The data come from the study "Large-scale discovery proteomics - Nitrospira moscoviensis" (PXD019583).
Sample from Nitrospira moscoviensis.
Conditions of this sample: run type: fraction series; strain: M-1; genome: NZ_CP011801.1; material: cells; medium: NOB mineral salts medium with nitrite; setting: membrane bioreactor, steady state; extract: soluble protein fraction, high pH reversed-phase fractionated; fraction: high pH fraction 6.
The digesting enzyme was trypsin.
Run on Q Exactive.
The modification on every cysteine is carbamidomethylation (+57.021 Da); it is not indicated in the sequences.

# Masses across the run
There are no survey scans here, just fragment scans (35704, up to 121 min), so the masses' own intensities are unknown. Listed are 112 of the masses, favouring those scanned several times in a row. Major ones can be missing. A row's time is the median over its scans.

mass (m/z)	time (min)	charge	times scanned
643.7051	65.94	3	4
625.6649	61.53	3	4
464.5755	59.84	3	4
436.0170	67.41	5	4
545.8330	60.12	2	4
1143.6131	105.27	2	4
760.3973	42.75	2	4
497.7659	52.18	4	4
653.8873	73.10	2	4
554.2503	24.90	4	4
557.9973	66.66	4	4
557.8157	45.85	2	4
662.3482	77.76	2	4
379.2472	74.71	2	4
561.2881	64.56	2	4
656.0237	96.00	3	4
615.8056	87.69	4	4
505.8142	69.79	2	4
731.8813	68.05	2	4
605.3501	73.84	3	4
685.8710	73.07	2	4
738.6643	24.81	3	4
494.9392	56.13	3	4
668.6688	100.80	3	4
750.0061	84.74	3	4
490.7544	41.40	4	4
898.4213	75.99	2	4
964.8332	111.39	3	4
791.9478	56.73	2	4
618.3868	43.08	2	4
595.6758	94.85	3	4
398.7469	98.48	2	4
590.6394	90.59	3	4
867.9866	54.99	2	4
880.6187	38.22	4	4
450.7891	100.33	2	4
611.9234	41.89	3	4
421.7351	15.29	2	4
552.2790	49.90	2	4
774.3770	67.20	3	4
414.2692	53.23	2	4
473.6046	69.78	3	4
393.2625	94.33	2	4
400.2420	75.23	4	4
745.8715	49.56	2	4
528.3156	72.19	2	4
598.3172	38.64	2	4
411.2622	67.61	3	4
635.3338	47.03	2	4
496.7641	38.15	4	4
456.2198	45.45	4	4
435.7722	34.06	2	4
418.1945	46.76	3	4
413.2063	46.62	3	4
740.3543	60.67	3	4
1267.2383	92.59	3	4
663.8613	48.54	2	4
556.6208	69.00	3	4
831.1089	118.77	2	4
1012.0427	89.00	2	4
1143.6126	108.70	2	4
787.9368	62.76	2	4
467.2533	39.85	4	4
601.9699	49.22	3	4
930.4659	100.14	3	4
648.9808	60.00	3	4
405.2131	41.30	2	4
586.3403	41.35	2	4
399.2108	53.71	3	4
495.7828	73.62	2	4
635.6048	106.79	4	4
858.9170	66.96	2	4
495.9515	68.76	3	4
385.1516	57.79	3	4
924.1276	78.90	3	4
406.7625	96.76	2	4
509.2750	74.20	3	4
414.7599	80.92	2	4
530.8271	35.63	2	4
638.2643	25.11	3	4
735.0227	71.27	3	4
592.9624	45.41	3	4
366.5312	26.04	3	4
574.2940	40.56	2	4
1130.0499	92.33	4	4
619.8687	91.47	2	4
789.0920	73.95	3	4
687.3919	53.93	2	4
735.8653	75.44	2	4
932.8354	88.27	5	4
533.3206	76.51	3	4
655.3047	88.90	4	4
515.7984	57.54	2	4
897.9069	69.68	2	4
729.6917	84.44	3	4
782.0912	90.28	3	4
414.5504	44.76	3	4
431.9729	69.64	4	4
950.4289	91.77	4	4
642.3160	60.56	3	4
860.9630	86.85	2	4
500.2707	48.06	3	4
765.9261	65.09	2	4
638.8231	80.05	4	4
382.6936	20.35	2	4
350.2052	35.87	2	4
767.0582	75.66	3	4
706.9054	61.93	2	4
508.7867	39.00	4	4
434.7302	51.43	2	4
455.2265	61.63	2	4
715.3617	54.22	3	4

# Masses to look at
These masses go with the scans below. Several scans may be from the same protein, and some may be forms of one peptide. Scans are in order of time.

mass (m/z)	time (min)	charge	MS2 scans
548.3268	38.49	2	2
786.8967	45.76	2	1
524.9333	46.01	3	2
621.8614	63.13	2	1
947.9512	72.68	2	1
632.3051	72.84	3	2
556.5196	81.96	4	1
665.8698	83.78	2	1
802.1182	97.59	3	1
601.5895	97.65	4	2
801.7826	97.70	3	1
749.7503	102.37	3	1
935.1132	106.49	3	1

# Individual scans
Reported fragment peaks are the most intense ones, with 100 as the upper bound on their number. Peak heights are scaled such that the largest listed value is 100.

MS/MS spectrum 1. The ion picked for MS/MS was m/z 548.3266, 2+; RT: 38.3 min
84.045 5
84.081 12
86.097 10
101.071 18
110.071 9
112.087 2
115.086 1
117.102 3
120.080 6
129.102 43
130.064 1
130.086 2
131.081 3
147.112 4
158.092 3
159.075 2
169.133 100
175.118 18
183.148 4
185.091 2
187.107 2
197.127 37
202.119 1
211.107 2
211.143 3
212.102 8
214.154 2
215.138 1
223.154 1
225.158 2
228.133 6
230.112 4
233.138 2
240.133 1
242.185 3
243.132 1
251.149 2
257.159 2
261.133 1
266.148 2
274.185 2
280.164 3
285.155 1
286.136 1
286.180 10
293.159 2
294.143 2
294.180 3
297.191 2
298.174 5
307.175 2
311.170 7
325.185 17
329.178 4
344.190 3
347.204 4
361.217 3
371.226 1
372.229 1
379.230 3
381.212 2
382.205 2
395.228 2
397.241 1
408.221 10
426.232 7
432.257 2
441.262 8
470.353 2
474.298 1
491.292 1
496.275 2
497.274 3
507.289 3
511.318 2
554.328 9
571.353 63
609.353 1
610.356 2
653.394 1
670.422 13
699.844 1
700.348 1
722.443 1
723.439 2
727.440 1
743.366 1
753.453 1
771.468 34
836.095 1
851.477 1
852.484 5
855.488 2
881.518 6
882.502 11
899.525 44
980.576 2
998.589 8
Peptide call: PVQTVPLSVR [99%]
From: YjbQ family protein (NITMOv2_0798, A0A0K2G8E6)
Peak assignments: imm. Q-NH3 (84.045), imm. L/I (86.097), imm. Q (101.071), imm. R-NH3 (112.087), y1-NH3 (158.092), a2 (169.133), y1 (175.118), internal PL-CO (183.148), internal SV (187.107), b2 (197.127), internal QT-CO (202.119), internal PL (211.143), internal QT-H2O (212.102), internal VQ (228.133), internal QT (230.112), y2-NH3 (257.159), y2 (274.185), internal TVP-H2O (280.164), y5^2 (286.180), a3 (297.191), internal TVP (298.174), b3-H2O (307.175), internal VQT-H2O (311.170), b3 (325.185), internal VQT (329.178), y3-NH3 (344.190), y3 (361.217), internal VPLS (397.241), b4-H2O (408.221), b4 (426.232), y8-H2O^2 (441.262), y4 (474.298), y9-NH3^2 (491.292), b5-H2O (507.289), y5-NH3 (554.328), y5 (571.353), y6-NH3 (653.394), y6 (670.422), y7-H2O (753.453), y7 (771.468), y8-H2O (881.518), y8-NH3 (882.502), y8 (899.525), y9-H2O (980.576), y9 (998.589)
Likely also present: LKEIITTFK [z=2] - y1 (147.112), b2 (242.185), y2 (294.180), b3 (371.226), y3 (395.228), y4 (496.275), y5 (609.353), y6 (722.443), y7 (851.477)

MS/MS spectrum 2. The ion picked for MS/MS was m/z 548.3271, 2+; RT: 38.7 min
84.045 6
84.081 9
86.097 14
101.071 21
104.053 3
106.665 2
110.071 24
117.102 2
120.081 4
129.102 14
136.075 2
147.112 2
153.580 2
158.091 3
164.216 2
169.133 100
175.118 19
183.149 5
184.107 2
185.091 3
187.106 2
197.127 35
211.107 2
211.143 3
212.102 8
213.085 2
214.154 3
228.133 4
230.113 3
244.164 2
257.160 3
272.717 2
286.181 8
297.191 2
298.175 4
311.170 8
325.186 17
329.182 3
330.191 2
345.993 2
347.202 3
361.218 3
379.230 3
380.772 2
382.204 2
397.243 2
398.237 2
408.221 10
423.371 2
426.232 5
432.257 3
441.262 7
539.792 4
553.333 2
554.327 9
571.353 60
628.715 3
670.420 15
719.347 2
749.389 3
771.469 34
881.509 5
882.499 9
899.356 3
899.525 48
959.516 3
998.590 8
Same precursor as scan 1 and at about the same time. Shared peaks include scan 1's y1, y3, y5, y5^2, y6, y7, y8 and y9.
Peptide call: PVQTVPLSVR [99%]
From: YjbQ family protein (NITMOv2_0798, A0A0K2G8E6)
Peak assignments: imm. Q-NH3 (84.045), imm. L/I (86.097), imm. Q (101.071), y1-NH3 (158.091), a2 (169.133), y1 (175.118), internal PL-CO (183.149), internal SV (187.106), b2 (197.127), internal PL (211.143), internal QT-H2O (212.102), internal VQ (228.133), internal QT (230.113), y2-NH3 (257.160), y5^2 (286.181), a3 (297.191), internal TVP (298.175), internal VQT-H2O (311.170), b3 (325.186), internal VQT (329.182), y3 (361.218), internal VPLS (397.243), a4 (398.237), b4-H2O (408.221), b4 (426.232), y8-H2O^2 (441.262), y5-NH3 (554.327), y5 (571.353), y6 (670.420), y7 (771.469), y8-H2O (881.509), y8-NH3 (882.499), y8 (899.525), y9 (998.590)

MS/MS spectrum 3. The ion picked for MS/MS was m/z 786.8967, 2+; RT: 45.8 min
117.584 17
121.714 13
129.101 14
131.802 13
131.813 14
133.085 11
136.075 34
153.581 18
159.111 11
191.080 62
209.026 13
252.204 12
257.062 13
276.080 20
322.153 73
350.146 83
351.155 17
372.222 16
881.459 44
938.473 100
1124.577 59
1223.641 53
Peptide call: YWVSVGPSQVHASR [90%]
From: DUF3422 domain-containing protein (NITMOv2_3590, A0A0K2GH96)
Peak assignments: imm. Y (136.075), a2 (322.153), b2 (350.146), y8 (881.459), y9 (938.473), y11 (1124.577), y12 (1223.641)

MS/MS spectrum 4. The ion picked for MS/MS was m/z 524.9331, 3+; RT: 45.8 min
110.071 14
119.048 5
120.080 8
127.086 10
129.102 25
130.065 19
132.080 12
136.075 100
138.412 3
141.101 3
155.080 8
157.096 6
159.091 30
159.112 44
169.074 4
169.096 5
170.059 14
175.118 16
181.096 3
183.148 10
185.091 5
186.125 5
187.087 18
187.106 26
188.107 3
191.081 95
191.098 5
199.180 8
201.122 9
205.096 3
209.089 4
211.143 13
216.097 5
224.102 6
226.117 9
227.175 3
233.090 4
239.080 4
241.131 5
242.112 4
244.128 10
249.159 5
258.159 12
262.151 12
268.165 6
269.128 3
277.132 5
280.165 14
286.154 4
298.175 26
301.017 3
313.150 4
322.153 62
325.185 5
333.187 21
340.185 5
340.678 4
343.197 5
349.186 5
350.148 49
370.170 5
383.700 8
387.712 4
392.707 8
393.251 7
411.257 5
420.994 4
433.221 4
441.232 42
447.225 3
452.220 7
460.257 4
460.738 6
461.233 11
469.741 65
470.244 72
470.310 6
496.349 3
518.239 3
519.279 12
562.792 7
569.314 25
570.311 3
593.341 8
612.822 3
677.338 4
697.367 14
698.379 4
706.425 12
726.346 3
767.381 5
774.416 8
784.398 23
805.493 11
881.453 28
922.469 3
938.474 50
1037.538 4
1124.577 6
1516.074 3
Same neutral mass as scan 3, in a different charge state and at about the same time. The peaks in common include scan 3's b2, y8, y9 and y11.
Peptide call: YWVSVGPSQVHASR [99%]
From: DUF3422 domain-containing protein (NITMOv2_3590, A0A0K2GH96)
Peak assignments: imm. H (110.071), internal GP-CO (127.086), internal VG-CO (129.102), imm. Y (136.075), internal GP (155.080), internal VG (157.096), imm. W (159.091), internal VS-CO (159.112), internal VS-H2O (169.096), y1 (175.118), internal PS (185.091), internal VS (187.106), internal VS+i (188.107), internal SQ (216.097), internal GPS-H2O (224.102), internal SVG-H2O (226.117), internal GPS (242.112), internal SVG (244.128), internal WV-CO (258.159), y2 (262.151), internal WV (286.154), internal PSQ (313.150), a2 (322.153), y3 (333.187), y6-H2O^2 (340.185), y6-NH3^2 (340.678), internal VSVG (343.197), y6^2 (349.186), b2 (350.148), internal GPSQ (370.170), y7-H2O^2 (383.700), y7^2 (392.707), y8^2 (441.232), internal SQVH (452.220), y9-H2O^2 (460.738), y9-NH3^2 (461.233), y9^2 (469.741), y4 (470.244), b4-H2O (518.239), y10^2 (519.279), y11^2 (562.792), y5 (569.314), y6 (697.367), y7-NH3 (767.381), y7 (784.398), y8 (881.453), y9 (938.474), y10 (1037.538), y11 (1124.577)

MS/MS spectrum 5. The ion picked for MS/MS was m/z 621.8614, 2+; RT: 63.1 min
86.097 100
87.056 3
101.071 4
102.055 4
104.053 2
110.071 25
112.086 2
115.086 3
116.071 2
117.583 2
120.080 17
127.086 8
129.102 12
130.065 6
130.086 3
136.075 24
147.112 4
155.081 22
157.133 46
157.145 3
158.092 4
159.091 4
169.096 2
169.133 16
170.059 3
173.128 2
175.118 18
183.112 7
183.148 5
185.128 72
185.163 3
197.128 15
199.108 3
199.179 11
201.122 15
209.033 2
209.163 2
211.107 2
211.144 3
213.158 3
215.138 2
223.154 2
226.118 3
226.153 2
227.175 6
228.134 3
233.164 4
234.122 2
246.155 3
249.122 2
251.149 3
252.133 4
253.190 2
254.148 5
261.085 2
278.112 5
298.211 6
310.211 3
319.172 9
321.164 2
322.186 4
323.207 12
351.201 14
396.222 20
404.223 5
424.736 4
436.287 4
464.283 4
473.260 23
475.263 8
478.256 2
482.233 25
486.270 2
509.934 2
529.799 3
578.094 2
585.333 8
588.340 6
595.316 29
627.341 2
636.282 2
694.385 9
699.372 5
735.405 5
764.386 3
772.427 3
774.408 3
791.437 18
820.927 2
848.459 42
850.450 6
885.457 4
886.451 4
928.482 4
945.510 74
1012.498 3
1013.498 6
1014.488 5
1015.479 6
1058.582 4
Peptide call: ALLPGPVIYGSR [99%]
From: DUF3422 domain-containing protein (NITMOv2_3590, A0A0K2GH96)
Peak assignments: imm. L/I (86.097), imm. R-NH3 (112.086), internal PG-CO (127.086), imm. Y (136.075), internal PG (155.081), a2 (157.133), y1-NH3 (158.092), internal PV-CO (169.133), y1 (175.118), internal LP-CO (183.148), b2 (185.128), internal VI-CO (185.163), internal PV (197.128), internal LL-CO (199.179), internal LP (211.144), internal VI (213.158), internal LL (227.175), internal PGP (252.133), internal GPV (254.148), b3 (298.211), internal PVI (310.211), y3 (319.172), internal PGPV (351.201), y7^2 (396.222), y8^2 (424.736), internal PGPVI (464.283), y9^2 (473.260), y4 (482.233), y10^2 (529.799), y5 (595.316), y6 (694.385), y7-NH3 (774.408), y7 (791.437), y8 (848.459), y9-NH3 (928.482), y9 (945.510)

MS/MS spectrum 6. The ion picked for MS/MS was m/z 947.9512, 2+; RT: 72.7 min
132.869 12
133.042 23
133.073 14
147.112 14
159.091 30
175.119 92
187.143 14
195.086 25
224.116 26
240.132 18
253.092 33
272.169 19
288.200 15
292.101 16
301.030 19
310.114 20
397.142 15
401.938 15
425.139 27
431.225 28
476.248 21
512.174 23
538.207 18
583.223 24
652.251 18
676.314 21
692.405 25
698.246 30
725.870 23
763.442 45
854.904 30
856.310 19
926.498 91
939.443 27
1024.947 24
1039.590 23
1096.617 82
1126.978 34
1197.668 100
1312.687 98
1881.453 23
Peptide call: WSDGHDTGIYAYQLLR [99%]
From: Gamma-butyrobetaine hydroxylase-like N-terminal domain-containing protein (NITMOv2_3423, A0A0K2GFS4)
Peak assignments: imm. W (159.091), y1 (175.119), internal GH (195.086), internal HD (253.092), y2 (288.200), internal DGH (310.114), internal SDGH (397.142), internal DGHD (425.139), internal AYQL (476.248), b5 (583.223), y5 (692.405), b6 (698.246), y6 (763.442), y15^2 (854.904), b8 (856.310), y7 (926.498), precursor-NH3^2 (939.443), y8 (1039.590), y9 (1096.617), y10 (1197.668), y11 (1312.687)

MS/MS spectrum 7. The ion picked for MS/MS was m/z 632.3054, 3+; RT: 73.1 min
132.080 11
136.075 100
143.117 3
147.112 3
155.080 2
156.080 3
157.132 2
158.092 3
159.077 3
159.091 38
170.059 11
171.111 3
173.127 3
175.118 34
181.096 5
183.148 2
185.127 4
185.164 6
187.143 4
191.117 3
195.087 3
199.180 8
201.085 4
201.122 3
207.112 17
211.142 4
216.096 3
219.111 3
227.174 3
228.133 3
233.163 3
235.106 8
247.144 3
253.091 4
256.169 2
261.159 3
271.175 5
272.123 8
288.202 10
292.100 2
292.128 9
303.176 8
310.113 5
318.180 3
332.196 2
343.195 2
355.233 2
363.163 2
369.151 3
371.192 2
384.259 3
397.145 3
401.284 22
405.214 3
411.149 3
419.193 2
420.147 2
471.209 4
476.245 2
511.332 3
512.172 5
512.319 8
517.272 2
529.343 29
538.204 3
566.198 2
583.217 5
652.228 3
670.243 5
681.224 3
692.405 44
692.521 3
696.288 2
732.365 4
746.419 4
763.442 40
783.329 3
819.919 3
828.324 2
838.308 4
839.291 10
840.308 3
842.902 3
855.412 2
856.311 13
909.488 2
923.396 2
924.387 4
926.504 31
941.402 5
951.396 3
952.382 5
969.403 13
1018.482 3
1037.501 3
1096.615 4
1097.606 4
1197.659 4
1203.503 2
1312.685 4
The same neutral mass as scan 6, at another charge and at about the same time. Recurring here: scan 6's y1, y2, y5, y6, y7, y9, y10 and y11.
Peptide call: WSDGHDTGIYAYQLLR [99%]
From: Gamma-butyrobetaine hydroxylase-like N-terminal domain-containing protein (NITMOv2_3423, A0A0K2GFS4)
Peak assignments: imm. Y (136.075), internal GI-CO (143.117), y1-NH3 (158.092), internal TG (159.077), imm. W (159.091), internal GI (171.111), y1 (175.118), internal GH (195.087), internal LL-CO (199.180), internal YA-CO (207.112), internal LL (227.174), internal YA (235.106), internal HD (253.091), y2-NH3 (271.175), y2 (288.202), internal YQ (292.128), internal DGH (310.113), internal QLL (355.233), internal AYQ (363.163), y3-NH3 (384.259), internal SDGH (397.145), y3 (401.284), internal YQL (405.214), internal AYQL (476.245), y4-H2O (511.332), y4-NH3 (512.319), y4 (529.343), b5 (583.217), y5 (692.405), y6-NH3 (746.419), y6 (763.442), a8 (828.324), b8-H2O (838.308), b8 (856.311), y7-NH3 (909.488), y7 (926.504), a9 (941.402), b9-H2O (951.396), b9 (969.403), y9 (1096.615), y10 (1197.659), b11 (1203.503), y11 (1312.685)

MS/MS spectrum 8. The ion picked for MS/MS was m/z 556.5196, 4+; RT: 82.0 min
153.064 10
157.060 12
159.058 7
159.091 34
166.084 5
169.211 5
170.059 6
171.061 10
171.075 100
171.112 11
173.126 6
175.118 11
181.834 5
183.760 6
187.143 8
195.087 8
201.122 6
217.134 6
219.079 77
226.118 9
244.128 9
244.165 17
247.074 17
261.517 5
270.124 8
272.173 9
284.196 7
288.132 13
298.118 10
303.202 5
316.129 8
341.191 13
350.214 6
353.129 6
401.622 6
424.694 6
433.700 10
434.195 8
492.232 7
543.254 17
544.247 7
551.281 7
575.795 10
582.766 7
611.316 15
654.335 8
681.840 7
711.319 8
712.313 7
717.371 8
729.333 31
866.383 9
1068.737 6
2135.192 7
Peptide call: DMEWLDKGVLGIHWSDGHK [90%]
From: Gamma-butyrobetaine hydroxylase-like N-terminal domain-containing protein (NITMOv2_3423, A0A0K2GFS4)
Peak assignments: imm. W (159.091), a2 (219.079), b2 (247.074), internal LGI (284.196), y3 (341.191), y7-H2O^2 (424.694), y7^2 (433.700), y5 (543.254), y6-H2O (711.319), y6-NH3 (712.313), y6 (729.333), y7 (866.383)

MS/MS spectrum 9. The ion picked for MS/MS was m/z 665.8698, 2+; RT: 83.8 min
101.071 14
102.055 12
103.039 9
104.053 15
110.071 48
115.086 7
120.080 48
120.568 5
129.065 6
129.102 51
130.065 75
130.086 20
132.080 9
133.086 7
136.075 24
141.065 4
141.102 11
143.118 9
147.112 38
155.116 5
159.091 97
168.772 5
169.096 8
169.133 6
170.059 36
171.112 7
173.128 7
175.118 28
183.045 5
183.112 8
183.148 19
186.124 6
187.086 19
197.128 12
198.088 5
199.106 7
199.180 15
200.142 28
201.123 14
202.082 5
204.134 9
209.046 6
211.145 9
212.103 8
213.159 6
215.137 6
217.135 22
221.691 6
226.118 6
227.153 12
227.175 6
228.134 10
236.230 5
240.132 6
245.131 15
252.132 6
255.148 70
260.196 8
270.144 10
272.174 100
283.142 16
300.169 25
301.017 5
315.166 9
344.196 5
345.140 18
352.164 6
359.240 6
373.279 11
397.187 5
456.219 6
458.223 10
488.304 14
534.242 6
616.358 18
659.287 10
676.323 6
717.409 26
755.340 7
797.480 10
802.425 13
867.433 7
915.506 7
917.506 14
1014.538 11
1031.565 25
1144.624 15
Peptide call: WLNSLTQDLLK [99%]
From: DUF3422 domain-containing protein (NITMOv2_3590, A0A0K2GH96)
Peak assignments: imm. Q (101.071), y1-H2O (129.102), y1-NH3 (130.086), y1 (147.112), imm. W (159.091), y2 (260.196), a2 (272.174), b2 (300.169), internal LNS (315.166), internal TQD (345.140), y3 (373.279), b3-NH3 (397.187), internal LTQD (458.223), y4 (488.304), y5 (616.358), y6 (717.409), y9-NH3 (1014.538), y9 (1031.565)

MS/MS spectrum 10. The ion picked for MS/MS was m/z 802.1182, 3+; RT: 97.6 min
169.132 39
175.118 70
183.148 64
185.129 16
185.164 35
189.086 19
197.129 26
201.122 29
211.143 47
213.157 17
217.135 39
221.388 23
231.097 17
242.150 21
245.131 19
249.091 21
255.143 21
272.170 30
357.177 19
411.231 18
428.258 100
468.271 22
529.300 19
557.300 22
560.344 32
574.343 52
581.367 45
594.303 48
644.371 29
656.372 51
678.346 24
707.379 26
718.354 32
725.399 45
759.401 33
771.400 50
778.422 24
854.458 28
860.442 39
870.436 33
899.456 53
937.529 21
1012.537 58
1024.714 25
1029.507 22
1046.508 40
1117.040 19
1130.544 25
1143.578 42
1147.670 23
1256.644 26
Peptide call: RLKPDDVPLLIMLQDVEPVGR with an M+1 precursor [99%]
From: Gamma-butyrobetaine hydroxylase-like N-terminal domain-containing protein (NITMOv2_3423, A0A0K2GFS4)
Peak assignments: y1 (175.118), internal LQD (357.177), y4-NH3 (411.231), y4 (428.258), y5 (557.300), b10^2 (574.343), y6 (656.372), b6-H2O (707.379), b6 (725.399), y7 (771.400), y8 (899.456), y9 (1012.537), y10 (1143.578), b10 (1147.670), y11 (1256.644)

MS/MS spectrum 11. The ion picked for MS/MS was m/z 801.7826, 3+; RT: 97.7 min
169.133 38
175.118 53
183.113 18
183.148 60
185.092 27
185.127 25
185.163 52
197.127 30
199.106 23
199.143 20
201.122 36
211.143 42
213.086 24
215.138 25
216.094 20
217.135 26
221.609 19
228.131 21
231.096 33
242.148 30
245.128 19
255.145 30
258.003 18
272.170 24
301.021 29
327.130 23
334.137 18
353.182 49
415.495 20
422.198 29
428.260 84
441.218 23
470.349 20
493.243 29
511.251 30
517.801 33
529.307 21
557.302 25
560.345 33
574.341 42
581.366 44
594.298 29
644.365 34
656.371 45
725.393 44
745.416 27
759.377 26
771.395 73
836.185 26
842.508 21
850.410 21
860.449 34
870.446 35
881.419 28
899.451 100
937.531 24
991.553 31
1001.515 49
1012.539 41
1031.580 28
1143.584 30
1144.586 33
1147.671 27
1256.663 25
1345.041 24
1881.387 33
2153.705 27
Peptide call: RLKPDDVPLLIMLQDVEPVGR [99%]
From: Gamma-butyrobetaine hydroxylase-like N-terminal domain-containing protein (NITMOv2_3423, A0A0K2GFS4)
Peak assignments: y1 (175.118), y4 (428.260), b9^2 (517.801), y5 (557.302), b10^2 (574.341), y6 (656.371), b6 (725.393), y7 (771.395), y8 (899.451), y9 (1012.539), y10 (1143.584), y10+i (1144.586), b10 (1147.671), y11 (1256.663)

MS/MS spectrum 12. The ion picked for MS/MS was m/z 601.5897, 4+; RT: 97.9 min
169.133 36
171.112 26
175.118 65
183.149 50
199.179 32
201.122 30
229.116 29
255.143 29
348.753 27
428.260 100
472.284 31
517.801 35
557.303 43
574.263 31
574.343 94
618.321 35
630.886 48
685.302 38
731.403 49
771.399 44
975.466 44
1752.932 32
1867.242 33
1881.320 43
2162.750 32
Same neutral mass as scan 11, in a different charge state and at about the same time. The peaks in common include scan 11's b9^2, b10^2, y1, y4, y5 and y7.
Peptide call: RLKPDDVPLLIMLQDVEPVGR [90%]
From: Gamma-butyrobetaine hydroxylase-like N-terminal domain-containing protein (NITMOv2_3423, A0A0K2GFS4)
Peak assignments: y1 (175.118), internal VE-CO (201.122), internal VE (229.116), y4 (428.260), b9^2 (517.801), y5 (557.303), b10^2 (574.343), b11^2 (630.886), y7 (771.399)

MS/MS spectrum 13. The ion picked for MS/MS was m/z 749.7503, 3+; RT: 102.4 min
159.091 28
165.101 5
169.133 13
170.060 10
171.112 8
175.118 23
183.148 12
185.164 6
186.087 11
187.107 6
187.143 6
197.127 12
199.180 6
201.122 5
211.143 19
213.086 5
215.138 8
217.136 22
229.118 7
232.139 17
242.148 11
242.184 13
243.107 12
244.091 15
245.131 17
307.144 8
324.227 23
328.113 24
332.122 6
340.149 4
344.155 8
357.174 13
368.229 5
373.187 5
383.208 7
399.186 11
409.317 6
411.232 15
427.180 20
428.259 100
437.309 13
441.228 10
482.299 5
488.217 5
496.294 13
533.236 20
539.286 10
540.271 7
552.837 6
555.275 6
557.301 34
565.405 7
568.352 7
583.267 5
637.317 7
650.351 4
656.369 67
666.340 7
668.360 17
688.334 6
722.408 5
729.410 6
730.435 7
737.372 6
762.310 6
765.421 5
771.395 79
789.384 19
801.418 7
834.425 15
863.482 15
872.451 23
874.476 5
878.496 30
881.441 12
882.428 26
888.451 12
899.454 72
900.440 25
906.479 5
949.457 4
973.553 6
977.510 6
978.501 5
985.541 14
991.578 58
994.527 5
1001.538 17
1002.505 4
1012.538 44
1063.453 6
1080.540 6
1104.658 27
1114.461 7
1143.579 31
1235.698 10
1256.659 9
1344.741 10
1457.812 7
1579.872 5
Against scan 11, this peptide measures about 156.10 Da lighter. Recurring here: that scan's y4, y5, y6, y7, y8, y9, y10 and y11. Moved by the same mass, divided by the ion's charge: that scan's b10 to 991.578 (b9 here), b10^2 to 496.294 (b9^2 here).
Peptide call: LKPDDVPLLIMLQDVEPVGR [99%]
From: Gamma-butyrobetaine hydroxylase-like N-terminal domain-containing protein (NITMOv2_3423, A0A0K2GFS4)
Peak assignments: internal VP-CO (169.133), y1 (175.118), internal PL-CO (183.148), internal VP (197.127), internal VE-CO (201.122), internal PL (211.143), internal PD (213.086), internal IM-CO (217.136), internal VE (229.118), y2 (232.139), internal LQ (242.148), b2 (242.184), internal QD (244.091), internal IM (245.131), internal PLL (324.227), internal PDD (328.113), internal LQD (357.174), internal MLQ (373.187), b7^2 (383.208), y4-NH3 (411.232), internal PDDV (427.180), y4 (428.259), internal PLLI (437.309), y8-H2O^2 (441.228), internal MLQD (488.217), b9^2 (496.294), y5-H2O (539.286), y5-NH3 (540.271), b10^2 (552.837), y5 (557.301), internal PLLIM (568.352), internal PDDVPL (637.317), b6-H2O (650.351), y6 (656.369), b6 (668.360), y7 (771.395), b8 (878.496), y8-H2O (881.441), y8-NH3 (882.428), y8 (899.454), b9 (991.578), y9-H2O (994.527), y9 (1012.538), b10 (1104.658), y10 (1143.579), b11 (1235.698), y11 (1256.659), y14 (1579.872)
Likely also present: KAMLEDIAILTGGQVISEDLGIKLENVK [z=4] - b6 (688.334), b7 (801.418), b8 (872.451), y13 (1457.812)

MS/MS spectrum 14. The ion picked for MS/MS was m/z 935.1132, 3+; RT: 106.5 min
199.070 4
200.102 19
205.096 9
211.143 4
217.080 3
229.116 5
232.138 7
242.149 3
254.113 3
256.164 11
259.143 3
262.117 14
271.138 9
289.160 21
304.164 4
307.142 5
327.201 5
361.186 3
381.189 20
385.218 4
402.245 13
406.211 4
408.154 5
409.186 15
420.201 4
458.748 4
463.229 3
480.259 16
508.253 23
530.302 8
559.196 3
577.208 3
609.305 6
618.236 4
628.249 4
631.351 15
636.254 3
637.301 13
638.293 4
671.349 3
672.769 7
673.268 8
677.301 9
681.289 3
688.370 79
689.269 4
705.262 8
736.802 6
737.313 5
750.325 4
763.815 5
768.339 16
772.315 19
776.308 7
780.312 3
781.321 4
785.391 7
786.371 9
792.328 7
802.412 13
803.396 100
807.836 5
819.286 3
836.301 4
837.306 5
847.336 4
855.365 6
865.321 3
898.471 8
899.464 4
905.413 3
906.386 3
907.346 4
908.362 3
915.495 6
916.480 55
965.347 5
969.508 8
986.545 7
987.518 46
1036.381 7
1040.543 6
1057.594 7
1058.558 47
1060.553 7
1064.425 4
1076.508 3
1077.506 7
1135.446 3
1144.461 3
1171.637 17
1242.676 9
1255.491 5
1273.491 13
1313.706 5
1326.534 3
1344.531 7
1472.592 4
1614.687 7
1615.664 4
Peptide call: unidentified

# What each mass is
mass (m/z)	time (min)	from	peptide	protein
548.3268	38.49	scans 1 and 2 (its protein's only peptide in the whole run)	PVQTVPLSVR	YjbQ family protein (A0A0K2G8E6) (rests on one peptide)
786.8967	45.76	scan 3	YWVSVGPSQVHASR	DUF3422 domain-containing protein (A0A0K2GH96)
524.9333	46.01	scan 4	YWVSVGPSQVHASR	DUF3422 domain-containing protein (A0A0K2GH96)
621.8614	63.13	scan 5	ALLPGPVIYGSR	DUF3422 domain-containing protein (A0A0K2GH96)
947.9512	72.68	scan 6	WSDGHDTGIYAYQLLR	Gamma-butyrobetaine hydroxylase-like N-terminal domain-containing protein (A0A0K2GFS4)
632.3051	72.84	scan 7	WSDGHDTGIYAYQLLR	Gamma-butyrobetaine hydroxylase-like N-terminal domain-containing protein (A0A0K2GFS4)
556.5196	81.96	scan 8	DMEWLDKGVLGIHWSDGHK	Gamma-butyrobetaine hydroxylase-like N-terminal domain-containing protein (A0A0K2GFS4)
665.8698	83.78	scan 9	WLNSLTQDLLK	DUF3422 domain-containing protein (A0A0K2GH96)
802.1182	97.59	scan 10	RLKPDDVPLLIMLQDVEPVGR with an M+1 precursor	Gamma-butyrobetaine hydroxylase-like N-terminal domain-containing protein (A0A0K2GFS4)
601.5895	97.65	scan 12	RLKPDDVPLLIMLQDVEPVGR	Gamma-butyrobetaine hydroxylase-like N-terminal domain-containing protein (A0A0K2GFS4)
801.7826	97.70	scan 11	RLKPDDVPLLIMLQDVEPVGR	Gamma-butyrobetaine hydroxylase-like N-terminal domain-containing protein (A0A0K2GFS4)
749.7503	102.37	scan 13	LKPDDVPLLIMLQDVEPVGR	Gamma-butyrobetaine hydroxylase-like N-terminal domain-containing protein (A0A0K2GFS4)
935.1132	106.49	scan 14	no label	-

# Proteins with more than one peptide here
- Scans 3, 4, 5 and 9: 3 peptides of DUF3422 domain-containing protein (NITMOv2_3590, A0A0K2GH96). These scans cover residues 157-168, 190-203 and 264-274 of its 455 residues.
- Scans 6, 7, 8, 10, 11, 12 and 13: 4 peptides of Gamma-butyrobetaine hydroxylase-like N-terminal domain-containing protein (NITMOv2_3423, A0A0K2GFS4). These scans cover residues 10-28, 54-74 and 81-96 of its 118 residues.